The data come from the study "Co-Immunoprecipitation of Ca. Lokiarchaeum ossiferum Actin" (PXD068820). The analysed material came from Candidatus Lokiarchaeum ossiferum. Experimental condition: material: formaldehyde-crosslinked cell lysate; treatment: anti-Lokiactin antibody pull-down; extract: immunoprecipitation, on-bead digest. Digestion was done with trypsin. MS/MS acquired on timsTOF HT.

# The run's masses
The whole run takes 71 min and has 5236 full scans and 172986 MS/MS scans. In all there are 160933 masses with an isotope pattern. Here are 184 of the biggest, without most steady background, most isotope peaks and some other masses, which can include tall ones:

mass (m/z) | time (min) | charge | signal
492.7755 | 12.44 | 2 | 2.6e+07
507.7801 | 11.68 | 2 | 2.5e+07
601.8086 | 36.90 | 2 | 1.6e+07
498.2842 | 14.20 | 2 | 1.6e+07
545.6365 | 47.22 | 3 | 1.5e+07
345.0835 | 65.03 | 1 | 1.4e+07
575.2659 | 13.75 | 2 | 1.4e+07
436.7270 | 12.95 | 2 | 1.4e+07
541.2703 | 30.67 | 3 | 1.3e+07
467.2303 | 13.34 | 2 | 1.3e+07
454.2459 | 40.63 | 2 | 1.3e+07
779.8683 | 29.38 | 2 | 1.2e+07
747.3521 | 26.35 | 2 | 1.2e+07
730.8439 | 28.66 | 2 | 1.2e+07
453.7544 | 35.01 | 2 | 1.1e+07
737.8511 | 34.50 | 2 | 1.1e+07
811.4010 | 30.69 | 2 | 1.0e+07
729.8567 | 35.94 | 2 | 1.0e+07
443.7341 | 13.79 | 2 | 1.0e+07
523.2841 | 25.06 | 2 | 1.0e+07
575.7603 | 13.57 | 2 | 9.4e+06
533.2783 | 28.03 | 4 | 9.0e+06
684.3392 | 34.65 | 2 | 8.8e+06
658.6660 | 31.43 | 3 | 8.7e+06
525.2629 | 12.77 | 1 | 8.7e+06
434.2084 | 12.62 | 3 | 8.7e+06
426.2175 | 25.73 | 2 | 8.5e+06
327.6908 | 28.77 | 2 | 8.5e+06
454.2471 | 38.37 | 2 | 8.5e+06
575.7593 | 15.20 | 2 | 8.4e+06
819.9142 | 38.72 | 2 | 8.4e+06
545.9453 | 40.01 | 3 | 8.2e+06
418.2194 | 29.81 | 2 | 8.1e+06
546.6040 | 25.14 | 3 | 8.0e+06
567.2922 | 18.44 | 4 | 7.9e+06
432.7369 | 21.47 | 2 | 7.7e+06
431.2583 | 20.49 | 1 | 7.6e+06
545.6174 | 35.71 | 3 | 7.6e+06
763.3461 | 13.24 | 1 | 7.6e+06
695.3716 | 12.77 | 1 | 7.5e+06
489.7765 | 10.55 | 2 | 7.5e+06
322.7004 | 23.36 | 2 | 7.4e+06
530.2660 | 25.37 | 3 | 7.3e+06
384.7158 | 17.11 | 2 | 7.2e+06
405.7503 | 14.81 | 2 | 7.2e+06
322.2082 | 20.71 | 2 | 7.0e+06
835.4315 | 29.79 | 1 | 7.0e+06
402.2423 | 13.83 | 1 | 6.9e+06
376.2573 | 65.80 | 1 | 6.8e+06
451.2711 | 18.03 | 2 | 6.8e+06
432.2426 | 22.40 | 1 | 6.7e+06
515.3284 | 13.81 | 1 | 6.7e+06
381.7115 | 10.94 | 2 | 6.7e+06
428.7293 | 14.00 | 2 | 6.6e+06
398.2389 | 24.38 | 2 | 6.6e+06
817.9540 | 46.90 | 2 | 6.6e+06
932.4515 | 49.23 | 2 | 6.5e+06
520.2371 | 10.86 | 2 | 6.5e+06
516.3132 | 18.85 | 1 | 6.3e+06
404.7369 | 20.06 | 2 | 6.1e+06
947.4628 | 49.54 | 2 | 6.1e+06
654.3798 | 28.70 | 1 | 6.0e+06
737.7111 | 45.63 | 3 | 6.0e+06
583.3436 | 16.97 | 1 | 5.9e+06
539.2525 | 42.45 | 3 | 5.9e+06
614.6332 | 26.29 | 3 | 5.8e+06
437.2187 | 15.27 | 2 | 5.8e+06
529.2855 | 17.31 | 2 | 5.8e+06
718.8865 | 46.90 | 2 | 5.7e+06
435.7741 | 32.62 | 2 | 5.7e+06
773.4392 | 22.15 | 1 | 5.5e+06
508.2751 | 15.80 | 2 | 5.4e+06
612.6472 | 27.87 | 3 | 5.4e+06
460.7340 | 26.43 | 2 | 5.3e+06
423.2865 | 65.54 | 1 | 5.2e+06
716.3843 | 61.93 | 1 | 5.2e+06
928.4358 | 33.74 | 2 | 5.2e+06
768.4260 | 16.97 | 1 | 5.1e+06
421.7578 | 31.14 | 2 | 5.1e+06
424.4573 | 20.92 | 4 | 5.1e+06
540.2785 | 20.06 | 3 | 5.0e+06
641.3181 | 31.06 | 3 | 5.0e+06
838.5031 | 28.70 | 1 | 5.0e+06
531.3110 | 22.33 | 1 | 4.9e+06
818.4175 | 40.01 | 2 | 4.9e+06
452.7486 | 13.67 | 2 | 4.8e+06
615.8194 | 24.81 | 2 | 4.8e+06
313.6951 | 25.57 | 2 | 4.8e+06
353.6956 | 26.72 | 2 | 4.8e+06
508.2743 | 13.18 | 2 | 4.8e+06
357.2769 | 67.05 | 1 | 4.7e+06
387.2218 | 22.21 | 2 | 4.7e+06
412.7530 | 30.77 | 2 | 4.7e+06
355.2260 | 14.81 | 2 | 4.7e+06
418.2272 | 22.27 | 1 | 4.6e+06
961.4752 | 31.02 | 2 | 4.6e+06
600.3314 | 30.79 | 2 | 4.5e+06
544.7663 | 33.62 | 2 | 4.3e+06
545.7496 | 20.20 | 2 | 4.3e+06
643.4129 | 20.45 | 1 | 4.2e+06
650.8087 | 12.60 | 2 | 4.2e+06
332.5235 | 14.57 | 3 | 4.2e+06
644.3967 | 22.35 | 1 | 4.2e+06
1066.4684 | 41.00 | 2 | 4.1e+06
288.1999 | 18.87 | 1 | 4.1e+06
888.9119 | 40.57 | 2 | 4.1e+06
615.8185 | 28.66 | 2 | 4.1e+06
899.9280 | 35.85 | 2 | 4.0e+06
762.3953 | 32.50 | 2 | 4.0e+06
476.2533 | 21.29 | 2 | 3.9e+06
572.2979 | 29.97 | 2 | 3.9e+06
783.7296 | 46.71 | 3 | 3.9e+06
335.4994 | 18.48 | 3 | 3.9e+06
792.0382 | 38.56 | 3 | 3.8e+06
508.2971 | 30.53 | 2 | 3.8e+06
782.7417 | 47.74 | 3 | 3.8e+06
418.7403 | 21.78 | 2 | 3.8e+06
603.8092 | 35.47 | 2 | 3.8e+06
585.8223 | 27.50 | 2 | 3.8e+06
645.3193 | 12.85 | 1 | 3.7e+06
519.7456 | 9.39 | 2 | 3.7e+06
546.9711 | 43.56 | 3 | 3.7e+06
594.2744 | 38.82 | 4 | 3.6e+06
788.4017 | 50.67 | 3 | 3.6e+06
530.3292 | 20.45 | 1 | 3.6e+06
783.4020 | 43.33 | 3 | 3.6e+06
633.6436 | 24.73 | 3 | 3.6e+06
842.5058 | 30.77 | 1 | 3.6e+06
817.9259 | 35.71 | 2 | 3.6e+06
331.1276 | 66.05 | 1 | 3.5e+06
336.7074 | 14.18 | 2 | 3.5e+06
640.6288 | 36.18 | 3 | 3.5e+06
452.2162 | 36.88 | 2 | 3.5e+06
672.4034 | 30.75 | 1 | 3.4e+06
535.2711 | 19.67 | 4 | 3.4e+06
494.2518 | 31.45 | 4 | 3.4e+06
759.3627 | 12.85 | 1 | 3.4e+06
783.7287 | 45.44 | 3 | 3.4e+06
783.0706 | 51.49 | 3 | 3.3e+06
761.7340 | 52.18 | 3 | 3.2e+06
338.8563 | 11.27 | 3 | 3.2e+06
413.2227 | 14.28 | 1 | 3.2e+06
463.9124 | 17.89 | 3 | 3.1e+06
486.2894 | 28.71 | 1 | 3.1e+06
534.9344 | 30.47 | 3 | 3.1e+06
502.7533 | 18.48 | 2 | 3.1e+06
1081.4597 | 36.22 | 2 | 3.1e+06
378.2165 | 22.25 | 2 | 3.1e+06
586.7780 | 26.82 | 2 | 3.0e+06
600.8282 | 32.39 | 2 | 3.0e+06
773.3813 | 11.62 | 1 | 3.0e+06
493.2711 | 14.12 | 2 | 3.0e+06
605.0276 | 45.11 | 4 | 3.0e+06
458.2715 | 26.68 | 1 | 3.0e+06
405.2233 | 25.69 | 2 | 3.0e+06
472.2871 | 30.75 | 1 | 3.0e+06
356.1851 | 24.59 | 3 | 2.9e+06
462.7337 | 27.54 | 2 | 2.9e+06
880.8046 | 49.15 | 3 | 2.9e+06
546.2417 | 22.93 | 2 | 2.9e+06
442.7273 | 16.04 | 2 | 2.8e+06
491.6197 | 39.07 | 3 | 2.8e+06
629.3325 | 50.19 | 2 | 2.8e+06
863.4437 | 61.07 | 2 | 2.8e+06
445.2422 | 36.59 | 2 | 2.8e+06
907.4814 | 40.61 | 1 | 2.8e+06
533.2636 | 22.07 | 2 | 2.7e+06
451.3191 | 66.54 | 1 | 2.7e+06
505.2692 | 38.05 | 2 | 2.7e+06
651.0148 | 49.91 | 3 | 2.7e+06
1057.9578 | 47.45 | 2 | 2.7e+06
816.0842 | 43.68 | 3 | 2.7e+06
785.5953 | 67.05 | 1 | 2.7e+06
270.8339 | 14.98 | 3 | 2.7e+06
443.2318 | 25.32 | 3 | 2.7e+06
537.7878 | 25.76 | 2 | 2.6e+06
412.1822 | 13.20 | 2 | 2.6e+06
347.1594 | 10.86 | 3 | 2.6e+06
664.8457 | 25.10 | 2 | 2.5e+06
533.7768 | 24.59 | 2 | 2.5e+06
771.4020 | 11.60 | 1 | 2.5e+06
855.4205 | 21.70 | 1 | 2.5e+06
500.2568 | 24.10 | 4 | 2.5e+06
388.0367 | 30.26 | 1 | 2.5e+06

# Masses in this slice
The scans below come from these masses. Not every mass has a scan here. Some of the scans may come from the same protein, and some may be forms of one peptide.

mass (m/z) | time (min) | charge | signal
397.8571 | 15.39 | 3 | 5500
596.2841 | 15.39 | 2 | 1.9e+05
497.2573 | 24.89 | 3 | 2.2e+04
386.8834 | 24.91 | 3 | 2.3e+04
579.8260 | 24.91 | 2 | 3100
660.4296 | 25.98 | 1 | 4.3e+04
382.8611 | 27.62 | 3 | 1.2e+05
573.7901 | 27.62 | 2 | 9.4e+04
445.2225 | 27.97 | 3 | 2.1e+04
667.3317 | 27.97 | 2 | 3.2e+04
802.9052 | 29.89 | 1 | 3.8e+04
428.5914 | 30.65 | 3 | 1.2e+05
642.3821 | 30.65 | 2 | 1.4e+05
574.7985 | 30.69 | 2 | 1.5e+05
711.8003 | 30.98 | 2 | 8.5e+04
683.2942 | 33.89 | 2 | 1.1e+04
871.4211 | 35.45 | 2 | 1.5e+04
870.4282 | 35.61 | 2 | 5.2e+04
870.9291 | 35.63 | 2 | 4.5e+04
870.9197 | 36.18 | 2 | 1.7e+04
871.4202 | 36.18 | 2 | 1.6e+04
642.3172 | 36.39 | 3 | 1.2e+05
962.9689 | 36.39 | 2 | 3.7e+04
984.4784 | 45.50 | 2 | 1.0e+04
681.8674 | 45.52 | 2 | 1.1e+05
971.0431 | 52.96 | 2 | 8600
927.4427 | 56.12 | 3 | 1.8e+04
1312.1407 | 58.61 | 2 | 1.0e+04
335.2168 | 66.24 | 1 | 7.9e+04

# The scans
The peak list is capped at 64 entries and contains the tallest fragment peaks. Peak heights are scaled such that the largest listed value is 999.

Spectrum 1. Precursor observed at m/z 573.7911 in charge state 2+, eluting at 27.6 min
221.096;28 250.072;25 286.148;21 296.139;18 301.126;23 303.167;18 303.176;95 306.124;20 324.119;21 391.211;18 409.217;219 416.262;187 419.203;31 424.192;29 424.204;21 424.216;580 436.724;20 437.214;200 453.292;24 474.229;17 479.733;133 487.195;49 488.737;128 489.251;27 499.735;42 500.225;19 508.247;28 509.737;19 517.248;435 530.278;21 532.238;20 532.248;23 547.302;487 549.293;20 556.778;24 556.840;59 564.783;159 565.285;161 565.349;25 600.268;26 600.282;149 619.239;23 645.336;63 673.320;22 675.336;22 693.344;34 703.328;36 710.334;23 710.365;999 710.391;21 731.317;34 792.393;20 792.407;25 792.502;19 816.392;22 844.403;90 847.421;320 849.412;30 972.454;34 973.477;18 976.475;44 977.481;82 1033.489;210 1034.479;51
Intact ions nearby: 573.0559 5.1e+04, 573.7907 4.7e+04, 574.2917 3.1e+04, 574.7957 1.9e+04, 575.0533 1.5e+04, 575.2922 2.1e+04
Proposed sequence: LGEHYMLQR
Match confidence: firm
Peak assignments: 286.15 -> y2-17, 303.18 -> y2, 409.22 -> a4, 416.26 -> y3, 419.20 -> b4-18, 424.22 -> y6(2+), 437.21 -> b4, 479.73 -> y7-18(2+), 487.20 -> internal GEHY, 488.74 -> y7(2+), 508.25 -> y8-18(2+), 517.25 -> y8(2+), 530.28 -> y4-17, 547.30 -> y4, 564.78 -> p-18(2+), 565.29 -> p-18(2+) 13C, 600.28 -> b5, 693.34 -> y5-17, 703.33 -> a6, 710.37 -> y5, 731.32 -> b6, 844.40 -> b7, 847.42 -> y6, 972.45 -> b8, 976.48 -> y7, 1033.49 -> y8

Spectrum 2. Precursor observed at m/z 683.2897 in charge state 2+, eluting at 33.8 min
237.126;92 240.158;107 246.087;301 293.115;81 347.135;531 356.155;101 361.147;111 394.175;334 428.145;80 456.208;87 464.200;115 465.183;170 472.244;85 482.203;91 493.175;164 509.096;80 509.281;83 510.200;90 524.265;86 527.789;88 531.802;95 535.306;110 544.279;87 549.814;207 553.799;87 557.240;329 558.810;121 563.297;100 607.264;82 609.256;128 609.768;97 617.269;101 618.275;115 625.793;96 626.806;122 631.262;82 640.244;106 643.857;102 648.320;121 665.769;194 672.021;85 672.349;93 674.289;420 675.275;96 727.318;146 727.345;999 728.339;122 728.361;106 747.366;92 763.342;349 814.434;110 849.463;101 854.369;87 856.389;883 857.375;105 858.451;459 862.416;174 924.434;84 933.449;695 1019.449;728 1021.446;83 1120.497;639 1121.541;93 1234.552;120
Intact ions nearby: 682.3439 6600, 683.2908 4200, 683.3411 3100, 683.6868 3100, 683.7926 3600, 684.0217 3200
Proposed sequence: MNTYEGIYGSCK
Match confidence: firm
Peak assignments: 246.09 -> b2, 293.12 -> internal YE, 347.14 -> b3, 394.18 -> y4, 482.20 -> a4, 493.18 -> b4-17, 510.20 -> b4, 557.24 -> y5, 609.26 -> y11-17(2+), 674.29 -> p-18(2+), 727.35 -> y7, 856.39 -> y8, 1019.45 -> y9, 1120.50 -> y10, 1234.55 -> y11

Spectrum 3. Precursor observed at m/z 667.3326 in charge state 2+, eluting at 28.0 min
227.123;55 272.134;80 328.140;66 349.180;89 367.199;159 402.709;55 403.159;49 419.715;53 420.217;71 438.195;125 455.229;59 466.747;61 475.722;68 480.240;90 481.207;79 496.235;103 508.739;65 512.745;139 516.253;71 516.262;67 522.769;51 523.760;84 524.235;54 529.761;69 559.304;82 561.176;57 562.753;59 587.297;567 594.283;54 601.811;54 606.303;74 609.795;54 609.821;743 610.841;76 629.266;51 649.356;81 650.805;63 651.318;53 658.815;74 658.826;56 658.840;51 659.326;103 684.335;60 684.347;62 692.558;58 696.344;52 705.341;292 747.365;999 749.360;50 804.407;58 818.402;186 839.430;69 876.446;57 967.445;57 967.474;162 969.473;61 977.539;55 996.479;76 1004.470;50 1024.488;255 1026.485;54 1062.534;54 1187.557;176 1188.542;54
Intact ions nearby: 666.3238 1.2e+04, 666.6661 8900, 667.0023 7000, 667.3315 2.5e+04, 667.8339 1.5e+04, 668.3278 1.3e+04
Proposed sequence: DRMIAPPGEGYK
Match confidence: firm
Peak assignments: 272.13 -> b2, 367.20 -> y3, 419.72 -> b8(2+), 438.20 -> internal PPGEG, 475.72 -> b9-17(2+), 496.24 -> y4, 512.75 -> b10(2+), 516.26 -> b4, 522.77 -> y10-18(2+), 559.30 -> a5, 587.30 -> b5, 594.28 -> b11(2+), 609.82 -> y11(2+), 658.82 -> p-17(2+), 684.35 -> b6, 747.37 -> y7, 818.40 -> y8, 967.47 -> b9, 1024.49 -> b10, 1062.53 -> y10, 1187.56 -> b11

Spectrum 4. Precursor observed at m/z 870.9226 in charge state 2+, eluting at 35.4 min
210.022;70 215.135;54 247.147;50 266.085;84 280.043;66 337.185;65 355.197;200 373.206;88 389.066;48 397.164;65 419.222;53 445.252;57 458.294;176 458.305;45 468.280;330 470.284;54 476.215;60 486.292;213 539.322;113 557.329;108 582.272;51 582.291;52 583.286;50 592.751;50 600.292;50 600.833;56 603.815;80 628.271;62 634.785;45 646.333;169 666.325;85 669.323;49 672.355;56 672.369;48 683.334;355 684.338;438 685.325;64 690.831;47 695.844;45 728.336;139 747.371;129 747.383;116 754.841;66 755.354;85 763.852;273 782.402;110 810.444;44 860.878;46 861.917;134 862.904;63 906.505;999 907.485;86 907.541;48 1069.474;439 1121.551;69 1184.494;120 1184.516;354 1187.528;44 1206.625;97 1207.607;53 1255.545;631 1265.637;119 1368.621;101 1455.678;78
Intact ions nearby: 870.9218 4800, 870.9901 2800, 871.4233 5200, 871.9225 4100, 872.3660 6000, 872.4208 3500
Proposed sequence: TLASIADN[Deamidated]GDVTYNGTK
Match confidence: good
Peak assignments: 215.14 -> b2, 355.20 -> b4-18, 373.21 -> b4, 419.22 -> y4, 458.29 -> a5, 468.28 -> b5-18, 486.29 -> b5, 539.32 -> b6-18, 557.33 -> b6, 582.29 -> y5, 592.75 -> y11(2+), 628.27 -> y12(2+), 672.36 -> b7, 683.33 -> y6, 728.34 -> y14(2+), 754.84 -> y15-18(2+), 763.85 -> y15(2+), 782.40 -> y7, 861.92 -> p-18(2+), 1069.47 -> y10, 1184.52 -> y11, 1255.55 -> y12, 1368.62 -> y13, 1455.68 -> y14

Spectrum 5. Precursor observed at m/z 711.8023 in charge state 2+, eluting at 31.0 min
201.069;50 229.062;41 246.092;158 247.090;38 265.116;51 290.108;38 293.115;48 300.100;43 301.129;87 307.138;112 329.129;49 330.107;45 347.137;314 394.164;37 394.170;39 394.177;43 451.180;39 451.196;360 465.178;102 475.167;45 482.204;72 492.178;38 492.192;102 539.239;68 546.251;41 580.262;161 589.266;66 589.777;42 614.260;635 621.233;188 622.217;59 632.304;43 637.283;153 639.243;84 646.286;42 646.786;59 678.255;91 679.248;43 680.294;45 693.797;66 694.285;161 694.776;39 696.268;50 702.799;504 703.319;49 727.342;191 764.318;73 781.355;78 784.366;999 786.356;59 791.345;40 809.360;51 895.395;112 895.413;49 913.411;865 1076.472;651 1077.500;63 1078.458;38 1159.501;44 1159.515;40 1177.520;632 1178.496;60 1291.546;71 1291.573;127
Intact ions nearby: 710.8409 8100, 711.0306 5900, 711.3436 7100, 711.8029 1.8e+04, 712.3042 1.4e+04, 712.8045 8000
Compared with scan 2, this peptide measures about 57.03 Da heavier. The peaks in common include scan 2's b2 and b3. Moved by the same mass: scan 2's y4 to 451.20, y5 to 614.26, y7 to 784.37, y8 to 913.41, y9 to 1076.47.
Proposed sequence: MNTYEGIYGSC[Carbamidomethyl]K
Match confidence: firm
Peak assignments: 229.06 -> b2-17, 246.09 -> b2, 265.12 -> internal TY, 293.12 -> internal YE, 307.14 -> y2, 329.13 -> b3-18, 330.11 -> b3-17, 347.14 -> b3, 394.16 -> internal TYE, 394.18 -> y3, 451.18 -> internal TYEG, 451.20 -> y4, 492.19 -> b4-18, 580.26 -> y10-18(2+), 589.27 -> y10(2+), 614.26 -> y5, 621.23 -> b5-18, 622.22 -> b5-17, 637.28 -> y11-18(2+), 639.24 -> b5, 646.29 -> y11(2+), 646.79 -> y11(2+) 13C, 678.26 -> b6-18, 679.25 -> b6-17, 696.27 -> b6, 702.80 -> p-18(2+), 727.34 -> y6, 781.36 -> a7, 784.37 -> y7, 791.35 -> b7-18, 809.36 -> b7, 895.40 -> y8-18, 913.41 -> y8, 1076.47 -> y9, 1159.52 -> y10-18, 1177.52 -> y10, 1291.57 -> y11

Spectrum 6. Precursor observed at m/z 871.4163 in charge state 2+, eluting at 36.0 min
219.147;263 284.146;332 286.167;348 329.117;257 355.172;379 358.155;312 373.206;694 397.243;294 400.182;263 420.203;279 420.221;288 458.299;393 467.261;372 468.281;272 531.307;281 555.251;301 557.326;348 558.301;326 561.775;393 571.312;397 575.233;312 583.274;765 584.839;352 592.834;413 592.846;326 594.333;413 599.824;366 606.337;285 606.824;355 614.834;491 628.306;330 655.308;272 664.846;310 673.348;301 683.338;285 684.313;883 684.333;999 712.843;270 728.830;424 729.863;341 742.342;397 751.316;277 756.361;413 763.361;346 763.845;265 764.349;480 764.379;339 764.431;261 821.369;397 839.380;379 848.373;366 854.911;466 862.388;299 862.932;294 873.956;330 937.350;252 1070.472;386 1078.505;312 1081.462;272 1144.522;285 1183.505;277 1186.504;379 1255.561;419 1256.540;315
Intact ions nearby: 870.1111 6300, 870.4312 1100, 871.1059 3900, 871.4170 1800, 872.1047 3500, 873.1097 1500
Compared with scan 4, the neutral mass is about 0.99 Da heavier. The peaks in common include that scan's b4 and b6. Moved by the same mass: that scan's y4 to 420.20, y5 to 583.27, y6 to 684.31, y10 to 1070.47, y12 to 1256.54.
Proposed sequence: TLASIADN[Deamidated]GDVTYN[Deamidated]GTK
Match confidence: good
Peak assignments: 373.21 -> b4, 420.20 -> y4, 468.28 -> b5-18, 557.33 -> b6, 583.27 -> y5, 684.31 -> y6, 728.83 -> y14(2+), 764.35 -> y15(2+), 862.39 -> p-18(2+), 1070.47 -> y10, 1256.54 -> y12

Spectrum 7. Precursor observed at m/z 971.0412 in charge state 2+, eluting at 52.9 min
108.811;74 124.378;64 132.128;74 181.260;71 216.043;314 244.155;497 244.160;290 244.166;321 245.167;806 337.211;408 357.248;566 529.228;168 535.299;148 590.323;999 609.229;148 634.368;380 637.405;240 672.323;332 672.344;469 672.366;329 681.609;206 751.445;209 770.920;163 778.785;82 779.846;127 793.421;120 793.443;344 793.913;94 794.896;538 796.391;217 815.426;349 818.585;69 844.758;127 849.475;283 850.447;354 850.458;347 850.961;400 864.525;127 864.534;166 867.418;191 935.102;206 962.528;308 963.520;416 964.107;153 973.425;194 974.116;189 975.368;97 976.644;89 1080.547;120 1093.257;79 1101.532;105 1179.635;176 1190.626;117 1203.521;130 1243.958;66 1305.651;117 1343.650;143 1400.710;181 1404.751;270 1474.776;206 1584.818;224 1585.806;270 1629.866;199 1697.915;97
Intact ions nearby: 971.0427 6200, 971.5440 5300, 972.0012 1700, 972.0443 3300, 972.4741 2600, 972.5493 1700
Proposed sequence: KLAPQVNIEDAYEILPK
Match confidence: good
Peak assignments: 244.17 -> y2, 357.25 -> y3, 590.32 -> b11(2+), 637.41 -> b6, 751.45 -> b7, 850.45 -> y15(2+), 864.53 -> b8, 962.53 -> p-17(2+), 1179.64 -> b11, 1190.63 -> y10, 1584.82 -> b14, 1697.92 -> b15

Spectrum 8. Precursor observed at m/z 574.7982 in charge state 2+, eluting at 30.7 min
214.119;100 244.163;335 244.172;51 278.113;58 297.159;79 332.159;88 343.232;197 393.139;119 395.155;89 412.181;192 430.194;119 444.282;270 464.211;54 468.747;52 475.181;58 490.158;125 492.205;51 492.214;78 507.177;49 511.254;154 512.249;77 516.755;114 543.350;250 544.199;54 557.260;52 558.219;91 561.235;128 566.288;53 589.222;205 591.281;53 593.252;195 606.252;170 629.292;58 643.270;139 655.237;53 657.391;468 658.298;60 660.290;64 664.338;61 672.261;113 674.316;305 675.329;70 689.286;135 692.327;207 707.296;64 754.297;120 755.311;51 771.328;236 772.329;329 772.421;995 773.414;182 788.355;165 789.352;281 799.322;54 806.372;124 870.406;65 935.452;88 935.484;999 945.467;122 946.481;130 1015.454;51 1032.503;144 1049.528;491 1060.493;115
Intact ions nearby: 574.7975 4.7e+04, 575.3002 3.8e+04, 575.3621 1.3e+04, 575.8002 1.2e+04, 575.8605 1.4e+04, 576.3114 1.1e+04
Proposed sequence: VNYDNVTVPK
Match confidence: firm
Peak assignments: 214.12 -> b2, 244.16 -> y2, 278.11 -> internal NY, 343.23 -> y3, 393.14 -> internal NYD, 430.19 -> internal DNVT, 444.28 -> y4, 464.21 -> a4, 475.18 -> b4-17, 492.21 -> b4, 516.76 -> y9-17(2+), 543.35 -> y5, 566.29 -> p-17(2+), 589.22 -> b5-17, 606.25 -> b5, 657.39 -> y6, 772.42 -> y7, 788.36 -> b7-18, 806.37 -> b7, 935.48 -> y8, 1032.50 -> y9-17, 1049.53 -> y9

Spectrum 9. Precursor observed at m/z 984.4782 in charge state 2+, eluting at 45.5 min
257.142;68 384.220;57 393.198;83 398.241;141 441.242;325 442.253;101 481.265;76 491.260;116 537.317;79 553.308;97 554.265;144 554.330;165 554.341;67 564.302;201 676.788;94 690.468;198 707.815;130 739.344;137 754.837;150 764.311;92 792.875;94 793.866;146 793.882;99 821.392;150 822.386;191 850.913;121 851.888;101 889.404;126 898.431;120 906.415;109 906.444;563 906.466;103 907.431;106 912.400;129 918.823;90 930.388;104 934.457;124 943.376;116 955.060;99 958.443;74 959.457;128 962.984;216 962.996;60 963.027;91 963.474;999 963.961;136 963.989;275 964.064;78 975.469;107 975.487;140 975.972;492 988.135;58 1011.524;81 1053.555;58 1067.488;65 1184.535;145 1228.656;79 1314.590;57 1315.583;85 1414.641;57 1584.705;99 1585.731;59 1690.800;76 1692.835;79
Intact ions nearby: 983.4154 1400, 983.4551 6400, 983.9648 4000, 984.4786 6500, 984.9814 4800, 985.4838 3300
Proposed sequence: [Carbamyl]-IGGIGITEPEHGSDAVNMK
Match confidence: good
Peak assignments: 384.22 -> b4, 441.24 -> b5, 491.26 -> y4, 554.33 -> b6, 707.82 -> y13(2+), 739.34 -> b15(2+), 792.88 -> y15(2+), 821.39 -> y8, 906.44 -> y18(2+), 958.44 -> y9, 975.47 -> p-18(2+), 975.97 -> p-17(2+), 1184.54 -> y11, 1414.64 -> y13, 1584.71 -> y15, 1690.80 -> b17

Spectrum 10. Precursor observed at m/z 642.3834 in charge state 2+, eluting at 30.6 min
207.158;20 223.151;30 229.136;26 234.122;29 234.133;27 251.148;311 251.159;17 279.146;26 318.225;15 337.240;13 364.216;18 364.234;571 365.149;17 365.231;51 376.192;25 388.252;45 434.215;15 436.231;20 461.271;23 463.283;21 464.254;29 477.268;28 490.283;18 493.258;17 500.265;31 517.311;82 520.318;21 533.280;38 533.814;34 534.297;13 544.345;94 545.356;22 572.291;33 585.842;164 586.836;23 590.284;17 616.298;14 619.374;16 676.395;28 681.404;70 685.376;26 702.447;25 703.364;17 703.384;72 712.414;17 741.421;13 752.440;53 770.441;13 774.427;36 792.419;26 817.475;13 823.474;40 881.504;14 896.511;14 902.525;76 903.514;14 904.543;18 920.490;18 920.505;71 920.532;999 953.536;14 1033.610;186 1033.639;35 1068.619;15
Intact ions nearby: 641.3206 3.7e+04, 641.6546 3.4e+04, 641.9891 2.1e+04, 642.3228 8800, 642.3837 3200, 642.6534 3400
Proposed sequence: LHIPAAHGVGIAK
Match confidence: firm
Peak assignments: 251.15 -> b2, 364.23 -> b3, 388.25 -> y4, 434.22 -> internal PAAHG, 477.27 -> b10(2+), 517.31 -> y11(2+), 533.28 -> internal PAAHGV, 533.81 -> b11(2+), 544.35 -> y6, 585.84 -> y12(2+), 681.40 -> y7, 752.44 -> y8, 823.47 -> y9, 896.51 -> b9, 903.51 -> y10-17, 920.53 -> y10, 953.54 -> b10, 1033.61 -> y11

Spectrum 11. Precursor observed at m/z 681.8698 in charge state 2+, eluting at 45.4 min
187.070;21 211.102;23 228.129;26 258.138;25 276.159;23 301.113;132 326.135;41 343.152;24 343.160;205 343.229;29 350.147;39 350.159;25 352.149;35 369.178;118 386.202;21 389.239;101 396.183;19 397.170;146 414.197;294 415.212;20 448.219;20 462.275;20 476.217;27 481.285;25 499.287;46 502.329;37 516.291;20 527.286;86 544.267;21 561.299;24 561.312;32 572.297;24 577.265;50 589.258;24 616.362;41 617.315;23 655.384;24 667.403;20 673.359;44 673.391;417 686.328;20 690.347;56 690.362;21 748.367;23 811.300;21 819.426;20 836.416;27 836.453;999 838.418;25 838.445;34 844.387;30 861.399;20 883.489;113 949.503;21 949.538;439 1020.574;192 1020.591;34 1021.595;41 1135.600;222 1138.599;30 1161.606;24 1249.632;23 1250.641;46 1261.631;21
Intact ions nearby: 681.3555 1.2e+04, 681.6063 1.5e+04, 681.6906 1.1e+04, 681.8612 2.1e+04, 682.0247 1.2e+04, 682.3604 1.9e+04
Proposed sequence: LNDAIYGNLLEK
Match confidence: firm
Peak assignments: 187.07 -> internal DA, 276.16 -> y2, 301.11 -> internal NDA, 326.14 -> b3-17, 343.16 -> b3, 386.20 -> a4, 389.24 -> y3, 396.18 -> b4-18, 397.17 -> b4-17, 414.20 -> b4, 448.22 -> internal IYGN, 499.29 -> a5, 502.33 -> y4, 527.29 -> b5, 616.36 -> y5, 655.38 -> y6-18, 673.36 -> p-17(2+), 673.39 -> y6, 690.35 -> b6, 819.43 -> y7-17, 836.45 -> y7, 844.39 -> b8-17, 861.40 -> b8, 949.54 -> y8, 1020.57 -> y9, 1135.60 -> y10, 1249.63 -> y11

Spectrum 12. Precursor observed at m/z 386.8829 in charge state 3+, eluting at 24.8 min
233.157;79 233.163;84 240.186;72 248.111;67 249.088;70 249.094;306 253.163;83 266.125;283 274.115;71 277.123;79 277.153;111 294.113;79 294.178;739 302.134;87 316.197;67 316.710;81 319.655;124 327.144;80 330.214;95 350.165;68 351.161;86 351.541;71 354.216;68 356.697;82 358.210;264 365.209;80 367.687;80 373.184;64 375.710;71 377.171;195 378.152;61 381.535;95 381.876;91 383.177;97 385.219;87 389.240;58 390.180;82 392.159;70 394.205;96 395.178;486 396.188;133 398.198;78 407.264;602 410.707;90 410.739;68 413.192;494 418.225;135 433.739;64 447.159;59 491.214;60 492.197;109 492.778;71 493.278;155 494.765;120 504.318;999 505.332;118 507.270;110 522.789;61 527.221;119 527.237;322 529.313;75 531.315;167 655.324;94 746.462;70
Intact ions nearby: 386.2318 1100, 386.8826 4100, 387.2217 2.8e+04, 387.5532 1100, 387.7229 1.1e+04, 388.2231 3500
Proposed sequence: HQFNKPLFK
Match confidence: firm
Peak assignments: 248.11 -> b2-18, 249.09 -> b2-17, 266.13 -> b2, 277.15 -> y2-17, 294.18 -> y2, 316.71 -> y5(2+), 319.66 -> b5-17(2+), 358.21 -> internal PLF, 367.69 -> b6-18(2+), 395.18 -> b3-18, 407.26 -> y3, 413.19 -> b3, 504.32 -> y4, 527.24 -> b4, 655.32 -> b5, 746.46 -> y6

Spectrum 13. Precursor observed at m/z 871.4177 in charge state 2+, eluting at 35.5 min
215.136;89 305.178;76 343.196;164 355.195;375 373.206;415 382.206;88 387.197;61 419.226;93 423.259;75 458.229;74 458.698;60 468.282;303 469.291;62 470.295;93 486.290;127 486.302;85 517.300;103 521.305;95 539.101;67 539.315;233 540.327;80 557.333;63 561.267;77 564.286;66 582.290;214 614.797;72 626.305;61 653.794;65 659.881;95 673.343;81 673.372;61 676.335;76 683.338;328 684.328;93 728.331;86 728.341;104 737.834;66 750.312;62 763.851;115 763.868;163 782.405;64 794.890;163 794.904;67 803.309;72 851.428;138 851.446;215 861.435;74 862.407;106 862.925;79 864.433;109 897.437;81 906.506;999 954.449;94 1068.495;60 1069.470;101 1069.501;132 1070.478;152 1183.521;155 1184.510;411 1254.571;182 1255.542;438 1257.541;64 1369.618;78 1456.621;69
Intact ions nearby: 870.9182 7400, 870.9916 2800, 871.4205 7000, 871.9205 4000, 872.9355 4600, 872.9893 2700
Proposed sequence: TLASIADN[Deamidated]GDVTYNGTK with an M+1 precursor
Match confidence: good
Peak assignments: 215.14 -> b2, 305.18 -> y3, 343.20 -> internal ASIA, 355.20 -> b4-18, 373.21 -> b4, 419.23 -> y4, 468.28 -> b5-18, 486.29 -> b5, 539.32 -> b6-18, 557.33 -> b6, 564.29 -> y5-18, 582.29 -> y5, 683.34 -> y6, 728.33 -> y14(2+), 763.85 -> y15(2+), 782.41 -> y7, 862.41 -> p-17(2+), 897.44 -> y8, 954.45 -> y9, 1069.47 -> y10, 1070.48 -> y10 13C, 1184.51 -> y11, 1255.54 -> y12

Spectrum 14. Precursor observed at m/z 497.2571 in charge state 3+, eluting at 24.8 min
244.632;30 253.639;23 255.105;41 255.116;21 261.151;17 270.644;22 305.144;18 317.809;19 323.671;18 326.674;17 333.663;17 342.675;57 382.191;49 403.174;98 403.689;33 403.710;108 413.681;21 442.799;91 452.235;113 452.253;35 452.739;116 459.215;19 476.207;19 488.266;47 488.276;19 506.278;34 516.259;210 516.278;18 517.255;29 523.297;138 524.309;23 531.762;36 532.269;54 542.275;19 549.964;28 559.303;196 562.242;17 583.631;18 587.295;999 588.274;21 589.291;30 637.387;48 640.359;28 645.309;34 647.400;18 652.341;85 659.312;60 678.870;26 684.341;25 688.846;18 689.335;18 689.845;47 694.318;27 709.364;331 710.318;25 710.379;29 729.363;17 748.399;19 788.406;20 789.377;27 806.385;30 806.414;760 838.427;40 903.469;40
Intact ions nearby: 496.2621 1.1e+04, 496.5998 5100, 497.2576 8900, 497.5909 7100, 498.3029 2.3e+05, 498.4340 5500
Compared with scan 3, this peptide measures about 156.10 Da heavier. Recurring here: that scan's b4, b5 and b6. Shifted by that mass: that scan's y3 to 523.30 (y4 here), y4 to 652.34 (y5 here), y7 to 903.47 (y8 here).
Proposed sequence: DRMIAPPGEGYKR
Match confidence: firm
Peak assignments: 253.64 -> y4-17(2+), 255.11 -> b2-17, 326.67 -> y5(2+), 342.68 -> b6(2+), 403.17 -> b3, 403.71 -> y7(2+), 452.24 -> y8(2+), 452.74 -> y8(2+) 13C, 488.27 -> a4, 506.28 -> y4-17, 516.26 -> b4, 523.30 -> y4, 559.30 -> a5, 587.30 -> b5, 652.34 -> y5, 678.87 -> y12-18(2+), 684.34 -> b6, 709.36 -> y6, 788.41 -> y7-18, 789.38 -> y7-17, 806.41 -> y7, 838.43 -> b8, 903.47 -> y8

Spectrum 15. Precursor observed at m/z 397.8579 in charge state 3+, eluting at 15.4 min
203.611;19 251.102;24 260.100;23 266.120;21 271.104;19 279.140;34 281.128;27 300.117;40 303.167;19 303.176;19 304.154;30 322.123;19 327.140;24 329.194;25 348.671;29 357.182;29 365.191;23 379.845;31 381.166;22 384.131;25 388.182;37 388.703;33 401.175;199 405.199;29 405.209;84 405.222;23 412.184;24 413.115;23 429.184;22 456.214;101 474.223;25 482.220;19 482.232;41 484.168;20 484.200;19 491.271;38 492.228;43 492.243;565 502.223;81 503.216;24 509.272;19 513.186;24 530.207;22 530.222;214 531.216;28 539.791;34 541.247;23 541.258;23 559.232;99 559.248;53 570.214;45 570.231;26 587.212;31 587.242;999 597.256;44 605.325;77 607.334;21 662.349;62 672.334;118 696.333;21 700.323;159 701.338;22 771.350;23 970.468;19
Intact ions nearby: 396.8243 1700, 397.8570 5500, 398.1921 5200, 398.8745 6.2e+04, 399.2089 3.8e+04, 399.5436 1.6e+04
Proposed sequence: REDEGLSTER
Match confidence: firm
Peak assignments: 303.17 -> y5(2+), 388.18 -> y3-17, 401.18 -> b3, 405.21 -> y3, 474.22 -> y4-18, 492.24 -> y4, 502.22 -> a4, 513.19 -> b4-17, 530.22 -> b4, 559.25 -> a5, 570.21 -> b5-17, 587.24 -> b5, 605.33 -> y5, 662.35 -> y6, 672.33 -> a6, 700.32 -> b6

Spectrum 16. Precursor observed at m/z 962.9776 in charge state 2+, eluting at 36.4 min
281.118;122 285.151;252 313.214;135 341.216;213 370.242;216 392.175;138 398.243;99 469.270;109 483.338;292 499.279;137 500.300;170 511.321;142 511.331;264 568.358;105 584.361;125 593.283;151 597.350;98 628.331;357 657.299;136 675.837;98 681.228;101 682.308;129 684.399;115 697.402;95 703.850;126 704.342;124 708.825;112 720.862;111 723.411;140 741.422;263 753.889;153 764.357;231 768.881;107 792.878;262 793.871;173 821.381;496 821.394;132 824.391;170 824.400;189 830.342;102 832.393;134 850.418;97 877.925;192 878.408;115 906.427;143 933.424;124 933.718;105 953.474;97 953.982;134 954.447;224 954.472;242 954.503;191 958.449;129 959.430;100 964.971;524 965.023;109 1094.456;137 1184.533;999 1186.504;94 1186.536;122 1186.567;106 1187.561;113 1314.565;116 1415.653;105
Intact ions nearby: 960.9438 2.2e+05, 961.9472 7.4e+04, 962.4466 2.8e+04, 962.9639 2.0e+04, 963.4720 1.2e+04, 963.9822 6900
Relative to scan 9, the neutral mass is about 43.00 Da lighter. Recurring here: that scan's y8, y9, y11, y15(2+) and y18(2+). Moved by the same mass: scan 9's b4 to 341.22, b5 to 398.24, b6 to 511.32.
Proposed sequence: IGGIGITEPEHGSDAVNMK
Match confidence: firm
Peak assignments: 341.22 -> b4, 370.24 -> a5, 398.24 -> b5, 511.32 -> b6, 657.30 -> y12(2+), 723.41 -> b8-18, 741.42 -> b8, 764.36 -> y7, 792.88 -> y15(2+), 821.38 -> y8, 824.40 -> b17(2+), 877.93 -> y17(2+), 906.43 -> y18(2+), 953.98 -> p-18(2+), 954.47 -> p-17(2+), 958.45 -> y9, 1184.53 -> y11

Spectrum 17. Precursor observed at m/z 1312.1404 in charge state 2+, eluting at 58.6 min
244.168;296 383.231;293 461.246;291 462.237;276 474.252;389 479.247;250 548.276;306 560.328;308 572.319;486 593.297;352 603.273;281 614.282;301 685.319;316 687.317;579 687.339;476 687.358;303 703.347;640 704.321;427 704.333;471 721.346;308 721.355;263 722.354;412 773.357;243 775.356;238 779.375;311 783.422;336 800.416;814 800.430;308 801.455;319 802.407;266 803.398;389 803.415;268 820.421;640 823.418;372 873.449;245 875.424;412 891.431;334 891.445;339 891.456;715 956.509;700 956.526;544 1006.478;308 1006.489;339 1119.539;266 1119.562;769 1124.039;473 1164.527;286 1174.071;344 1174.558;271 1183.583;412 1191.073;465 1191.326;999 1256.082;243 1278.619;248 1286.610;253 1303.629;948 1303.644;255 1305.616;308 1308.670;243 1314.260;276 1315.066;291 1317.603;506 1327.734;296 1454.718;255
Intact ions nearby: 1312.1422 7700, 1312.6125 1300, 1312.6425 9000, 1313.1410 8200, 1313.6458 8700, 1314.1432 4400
Proposed sequence: IYTTNGAVADYFSTYGVLDVSNPR
Match confidence: firm
Peak assignments: 461.25 -> b4-18, 479.25 -> b4, 572.32 -> y5, 593.30 -> b5, 687.34 -> y6, 703.35 -> b7-18, 704.32 -> b7-17, 721.36 -> b7, 800.43 -> y7, 802.41 -> b8-18, 803.40 -> b8-17, 803.42 -> b8-18 13C, 820.42 -> b8, 873.45 -> b9-18, 891.46 -> b9, 956.51 -> y9, 1006.49 -> b10, 1119.56 -> y10, 1174.07 -> y22(2+), 1303.63 -> p-17(2+), 1454.72 -> y13

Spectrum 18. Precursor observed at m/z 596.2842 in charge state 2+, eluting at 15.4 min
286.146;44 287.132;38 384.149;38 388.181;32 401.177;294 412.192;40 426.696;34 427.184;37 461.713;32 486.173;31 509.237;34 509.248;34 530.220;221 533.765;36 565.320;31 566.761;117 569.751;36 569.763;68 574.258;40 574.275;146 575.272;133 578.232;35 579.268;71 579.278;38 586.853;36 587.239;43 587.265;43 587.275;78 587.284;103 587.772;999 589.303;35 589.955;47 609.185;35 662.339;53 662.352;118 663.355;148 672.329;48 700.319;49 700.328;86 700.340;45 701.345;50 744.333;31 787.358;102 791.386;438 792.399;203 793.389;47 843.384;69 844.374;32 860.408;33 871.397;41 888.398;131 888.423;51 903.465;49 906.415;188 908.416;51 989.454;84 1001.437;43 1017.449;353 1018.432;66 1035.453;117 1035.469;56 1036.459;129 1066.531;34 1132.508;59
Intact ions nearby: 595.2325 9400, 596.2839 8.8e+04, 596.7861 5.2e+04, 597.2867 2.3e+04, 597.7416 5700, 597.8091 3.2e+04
Same neutral mass as scan 15, in a different charge state and at about the same time. The peaks in common include scan 15's b3, b4, b5, b6 and y6.
Proposed sequence: REDEGLSTER
Match confidence: firm
Peak assignments: 286.15 -> b2, 287.13 -> y2-17, 384.15 -> b3-17, 388.18 -> y3-17, 401.18 -> b3, 509.24 -> b9(2+), 530.22 -> b4, 587.24 -> b5, 587.28 -> p-18(2+), 587.77 -> p-17(2+), 662.35 -> y6, 672.33 -> a6, 700.33 -> b6, 787.36 -> b7, 791.39 -> y7, 860.41 -> a8, 871.40 -> b8-17, 888.40 -> b8, 906.42 -> y8, 989.45 -> a9, 1017.45 -> b9, 1018.43 -> y9-17, 1035.45 -> y9, 1036.46 -> y9 13C

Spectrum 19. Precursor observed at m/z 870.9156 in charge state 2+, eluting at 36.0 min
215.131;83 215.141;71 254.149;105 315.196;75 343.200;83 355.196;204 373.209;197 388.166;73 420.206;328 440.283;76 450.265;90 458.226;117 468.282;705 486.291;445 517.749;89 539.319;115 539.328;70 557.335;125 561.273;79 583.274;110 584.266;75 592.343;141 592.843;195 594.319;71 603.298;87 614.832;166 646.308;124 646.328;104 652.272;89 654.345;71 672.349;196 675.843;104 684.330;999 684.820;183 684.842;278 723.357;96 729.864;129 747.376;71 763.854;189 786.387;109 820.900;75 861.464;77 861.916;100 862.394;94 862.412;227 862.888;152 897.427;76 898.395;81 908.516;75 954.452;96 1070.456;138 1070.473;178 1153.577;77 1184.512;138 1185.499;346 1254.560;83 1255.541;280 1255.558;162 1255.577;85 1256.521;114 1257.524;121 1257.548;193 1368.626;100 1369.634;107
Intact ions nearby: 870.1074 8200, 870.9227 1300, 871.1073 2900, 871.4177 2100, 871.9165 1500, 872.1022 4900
The same precursor as scan 4. A modification may sit on another residue here, which would move the fragments between the two sites. Recurring here: that scan's b4, b5, b6, b7, y11, y12, y13 and y15(2+).
Proposed sequence: TLASIADNGDVTYN[Deamidated]GTK
Match confidence: good
Peak assignments: 215.14 -> b2, 343.20 -> internal ASIA, 355.20 -> b4-18, 373.21 -> b4, 420.21 -> y4, 468.28 -> b5-18, 486.29 -> b5, 539.32 -> b6-18, 557.34 -> b6, 583.27 -> y5, 654.35 -> b7-18, 672.35 -> b7, 684.33 -> y6, 684.82 -> y13(2+), 763.85 -> y15(2+), 786.39 -> b8, 861.92 -> p-18(2+), 862.41 -> p-17(2+), 1184.51 -> y11, 1255.54 -> y12, 1368.63 -> y13, 1369.63 -> y13 13C

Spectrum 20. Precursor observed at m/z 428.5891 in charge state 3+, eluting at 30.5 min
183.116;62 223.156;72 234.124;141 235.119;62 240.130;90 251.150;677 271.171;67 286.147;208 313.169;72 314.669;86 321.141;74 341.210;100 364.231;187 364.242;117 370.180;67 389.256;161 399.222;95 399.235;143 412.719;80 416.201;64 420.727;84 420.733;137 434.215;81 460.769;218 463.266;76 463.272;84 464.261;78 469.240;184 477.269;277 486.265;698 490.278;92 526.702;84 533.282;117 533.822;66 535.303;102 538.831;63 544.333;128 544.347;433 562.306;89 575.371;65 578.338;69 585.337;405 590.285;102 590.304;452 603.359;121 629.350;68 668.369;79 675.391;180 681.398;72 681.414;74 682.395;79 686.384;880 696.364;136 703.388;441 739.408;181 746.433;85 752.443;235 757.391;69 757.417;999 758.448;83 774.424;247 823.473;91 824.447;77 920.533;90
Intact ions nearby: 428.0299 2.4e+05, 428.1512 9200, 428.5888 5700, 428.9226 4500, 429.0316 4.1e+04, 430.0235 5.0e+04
The same neutral mass as scan 10, at another charge and at about the same time. Recurring here: that scan's b3, b10(2+), b11(2+), y6, y7, y8, y9 and y10.
Proposed sequence: LHIPAAHGVGIAK
Match confidence: firm
Peak assignments: 223.16 -> a2, 251.15 -> b2, 341.21 -> y7(2+), 364.23 -> b3, 399.22 -> b8(2+), 434.22 -> internal PAAHG, 460.77 -> y10(2+), 477.27 -> b10(2+), 533.28 -> internal PAAHGV, 533.82 -> b11(2+), 544.35 -> y6, 603.36 -> b6, 681.40 -> y7, 752.44 -> y8, 823.47 -> y9, 920.53 -> y10

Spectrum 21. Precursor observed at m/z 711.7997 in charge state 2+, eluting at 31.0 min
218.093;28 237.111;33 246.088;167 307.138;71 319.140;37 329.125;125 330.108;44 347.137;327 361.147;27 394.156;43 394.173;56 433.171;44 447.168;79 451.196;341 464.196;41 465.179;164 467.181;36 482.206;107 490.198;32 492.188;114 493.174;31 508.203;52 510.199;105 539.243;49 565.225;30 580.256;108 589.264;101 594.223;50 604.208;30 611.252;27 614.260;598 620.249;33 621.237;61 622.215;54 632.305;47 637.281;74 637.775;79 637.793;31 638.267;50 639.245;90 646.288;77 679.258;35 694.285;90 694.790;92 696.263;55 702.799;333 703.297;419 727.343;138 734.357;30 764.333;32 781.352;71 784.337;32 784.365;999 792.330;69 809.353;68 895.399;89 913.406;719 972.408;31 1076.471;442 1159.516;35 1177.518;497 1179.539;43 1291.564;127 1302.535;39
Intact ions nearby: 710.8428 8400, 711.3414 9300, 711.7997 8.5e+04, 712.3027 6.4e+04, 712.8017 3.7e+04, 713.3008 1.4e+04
The same precursor as scan 5 and at about the same time. Shared peaks include that scan's y6, y7, y8, y9, y10, y10(2+), y11 and y11(2+).
Proposed sequence: MNTYEGIYGSC[Carbamidomethyl]K
Match confidence: firm
Peak assignments: 218.09 -> a2, 246.09 -> b2, 307.14 -> y2, 319.14 -> a3, 329.13 -> b3-18, 330.11 -> b3-17, 347.14 -> b3, 394.17 -> y3, 451.20 -> y4, 482.21 -> a4, 492.19 -> b4-18, 493.17 -> b4-17, 508.20 -> internal NTYE, 510.20 -> b4, 580.26 -> y10-18(2+), 589.26 -> y10(2+), 611.25 -> a5, 614.26 -> y5, 621.24 -> b5-18, 622.22 -> b5-17, 637.28 -> y11-18(2+), 637.78 -> y11-17(2+), 639.25 -> b5, 646.29 -> y11(2+), 696.26 -> b6, 702.80 -> p-18(2+), 703.30 -> p-17(2+), 727.34 -> y6, 781.35 -> a7, 784.37 -> y7, 792.33 -> b7-17, 809.35 -> b7, 895.40 -> y8-18, 913.41 -> y8, 972.41 -> b8, 1076.47 -> y9, 1159.52 -> y10-18, 1177.52 -> y10, 1291.56 -> y11

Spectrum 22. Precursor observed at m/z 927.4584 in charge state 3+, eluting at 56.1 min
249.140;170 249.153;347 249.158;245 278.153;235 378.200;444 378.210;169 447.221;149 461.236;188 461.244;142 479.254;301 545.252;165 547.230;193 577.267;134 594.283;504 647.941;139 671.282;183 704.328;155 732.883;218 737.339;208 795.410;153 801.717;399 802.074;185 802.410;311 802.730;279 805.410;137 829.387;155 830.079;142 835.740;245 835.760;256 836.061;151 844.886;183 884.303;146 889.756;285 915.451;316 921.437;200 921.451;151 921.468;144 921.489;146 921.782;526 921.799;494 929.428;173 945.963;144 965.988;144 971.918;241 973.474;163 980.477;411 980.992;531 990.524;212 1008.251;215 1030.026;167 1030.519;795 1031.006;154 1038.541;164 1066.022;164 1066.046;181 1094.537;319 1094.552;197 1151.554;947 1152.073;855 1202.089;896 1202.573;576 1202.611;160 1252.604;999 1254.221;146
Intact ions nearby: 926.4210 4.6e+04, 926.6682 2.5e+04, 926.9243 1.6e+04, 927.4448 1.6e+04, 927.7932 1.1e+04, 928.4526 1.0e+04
Proposed sequence: IYTTNGAVADYFSTYGVLDVSN[Deamidated]PRR
Match confidence: tentative
Peak assignments: 249.16 -> a2, 378.20 -> b3, 461.24 -> b4-18, 479.25 -> b4, 704.33 -> b7-17, 732.88 -> y13(2+), 802.41 -> b8-18, 921.45 -> p-18(3+), 921.78 -> p-17(3+), 980.99 -> y17(2+), 1030.52 -> y18(2+), 1066.02 -> y19(2+), 1094.54 -> y20(2+), 1151.55 -> y21(2+), 1202.09 -> y22(2+), 1252.60 -> y23(2+)

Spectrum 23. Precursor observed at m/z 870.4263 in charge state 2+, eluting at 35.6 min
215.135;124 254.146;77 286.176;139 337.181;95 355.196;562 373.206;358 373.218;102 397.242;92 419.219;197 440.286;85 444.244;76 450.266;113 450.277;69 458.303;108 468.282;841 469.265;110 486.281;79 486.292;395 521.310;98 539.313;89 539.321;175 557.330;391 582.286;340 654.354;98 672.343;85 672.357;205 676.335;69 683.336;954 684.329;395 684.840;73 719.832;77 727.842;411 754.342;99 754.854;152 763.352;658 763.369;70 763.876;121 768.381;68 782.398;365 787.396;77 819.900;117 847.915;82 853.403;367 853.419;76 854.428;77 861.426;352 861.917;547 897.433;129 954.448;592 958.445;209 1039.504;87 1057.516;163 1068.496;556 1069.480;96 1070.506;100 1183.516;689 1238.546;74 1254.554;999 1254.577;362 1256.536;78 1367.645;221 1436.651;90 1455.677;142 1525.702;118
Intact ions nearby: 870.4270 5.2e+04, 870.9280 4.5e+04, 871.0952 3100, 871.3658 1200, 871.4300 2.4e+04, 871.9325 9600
Relative to scan 19, the neutral mass is about 0.98 Da lighter. Shared peaks include scan 19's b2, b4, b5, b6 and b7. Shifted by that mass: that scan's y4 to 419.22, y5 to 582.29, y6 to 683.34, y11 to 1183.52, y12 to 1254.55.
Proposed sequence: TLASIADNGDVTYNGTK
Match confidence: firm
Peak assignments: 215.14 -> b2, 286.18 -> b3, 355.20 -> b4-18, 373.21 -> b4, 419.22 -> y4, 468.28 -> b5-18, 486.29 -> b5, 539.32 -> b6-18, 557.33 -> b6, 582.29 -> y5, 654.35 -> b7-18, 672.36 -> b7, 683.34 -> y6, 684.33 -> y13(2+), 727.84 -> y14(2+), 754.34 -> y15-18(2+), 754.85 -> y15-17(2+), 763.35 -> y15(2+), 768.38 -> b8-18, 782.40 -> y7, 819.90 -> y16(2+), 861.43 -> p-18(2+), 861.92 -> p-17(2+), 897.43 -> y8, 954.45 -> y9, 958.45 -> b10, 1039.50 -> b11-18, 1057.52 -> b11, 1068.50 -> y10, 1183.52 -> y11, 1254.55 -> y12, 1367.65 -> y13, 1436.65 -> y14-18, 1525.70 -> y15

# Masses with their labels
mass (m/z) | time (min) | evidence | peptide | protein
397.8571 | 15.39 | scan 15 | REDEGLSTER | Crotonobetainyl-CoA reductase (A0ABY6HW85)
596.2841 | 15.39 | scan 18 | REDEGLSTER | Crotonobetainyl-CoA reductase (A0ABY6HW85)
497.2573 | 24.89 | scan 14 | DRMIAPPGEGYKR | Crotonobetainyl-CoA reductase (A0ABY6HW85)
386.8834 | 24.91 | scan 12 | HQFNKPLFK | Crotonobetainyl-CoA reductase (A0ABY6HW85)
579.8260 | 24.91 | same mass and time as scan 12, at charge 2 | HQFNKPLFK | Crotonobetainyl-CoA reductase (A0ABY6HW85)
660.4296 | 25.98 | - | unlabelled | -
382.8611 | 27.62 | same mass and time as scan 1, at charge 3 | LGEHYMLQR | Crotonobetainyl-CoA reductase (A0ABY6HW85)
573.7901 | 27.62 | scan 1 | LGEHYMLQR | Crotonobetainyl-CoA reductase (A0ABY6HW85)
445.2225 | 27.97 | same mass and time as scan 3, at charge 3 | DRMIAPPGEGYK | Crotonobetainyl-CoA reductase (A0ABY6HW85)
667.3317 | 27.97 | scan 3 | DRMIAPPGEGYK | Crotonobetainyl-CoA reductase (A0ABY6HW85)
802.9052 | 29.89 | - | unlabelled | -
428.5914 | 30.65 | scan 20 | LHIPAAHGVGIAK | Crotonobetainyl-CoA reductase (A0ABY6HW85)
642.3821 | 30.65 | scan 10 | LHIPAAHGVGIAK | Crotonobetainyl-CoA reductase (A0ABY6HW85)
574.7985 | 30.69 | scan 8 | VNYDNVTVPK | Crotonobetainyl-CoA reductase (A0ABY6HW85)
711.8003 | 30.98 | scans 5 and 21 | MNTYEGIYGSC[Carbamidomethyl]K | Crotonobetainyl-CoA reductase (A0ABY6HW85)
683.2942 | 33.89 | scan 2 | MNTYEGIYGSCK | Crotonobetainyl-CoA reductase (A0ABY6HW85)
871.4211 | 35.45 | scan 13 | TLASIADN[Deamidated]GDVTYNGTK with an M+1 precursor | Crotonobetainyl-CoA reductase (A0ABY6HW85)
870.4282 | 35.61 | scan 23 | TLASIADNGDVTYNGTK | Crotonobetainyl-CoA reductase (A0ABY6HW85)
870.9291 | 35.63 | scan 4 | TLASIADN[Deamidated]GDVTYNGTK | Crotonobetainyl-CoA reductase (A0ABY6HW85)
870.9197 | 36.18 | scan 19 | TLASIADNGDVTYN[Deamidated]GTK | Crotonobetainyl-CoA reductase (A0ABY6HW85)
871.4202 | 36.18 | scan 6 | TLASIADN[Deamidated]GDVTYN[Deamidated]GTK | Crotonobetainyl-CoA reductase (A0ABY6HW85)
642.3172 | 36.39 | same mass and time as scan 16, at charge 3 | IGGIGITEPEHGSDAVNMK | Crotonobetainyl-CoA reductase (A0ABY6HW85)
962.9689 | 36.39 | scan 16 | IGGIGITEPEHGSDAVNMK | Crotonobetainyl-CoA reductase (A0ABY6HW85)
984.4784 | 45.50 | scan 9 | [Carbamyl]-IGGIGITEPEHGSDAVNMK | Crotonobetainyl-CoA reductase (A0ABY6HW85)
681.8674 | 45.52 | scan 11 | LNDAIYGNLLEK | Crotonobetainyl-CoA reductase (A0ABY6HW85)
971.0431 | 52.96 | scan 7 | KLAPQVNIEDAYEILPK | Crotonobetainyl-CoA reductase (A0ABY6HW85)
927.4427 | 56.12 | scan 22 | IYTTNGAVADYFSTYGVLDVSN[Deamidated]PRR (only a guess) | Crotonobetainyl-CoA reductase (A0ABY6HW85), if the peptide is right
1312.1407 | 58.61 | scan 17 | IYTTNGAVADYFSTYGVLDVSNPR | Crotonobetainyl-CoA reductase (A0ABY6HW85)
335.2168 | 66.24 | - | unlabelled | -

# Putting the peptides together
- Scans 1, 2, 3, 4, 5, 6, 7, 8, 9, 10, 11, 12, 13, 14, 15, 16, 17, 18, 19, 20, 21 and 23: 13 peptides of Crotonobetainyl-CoA reductase (NEF87_003131, A0ABY6HW85). These scans cover residues 6-17, 57-94, 148-207, 217-262 and 297-305 of its 521 residues. Scan 22 may belong here too.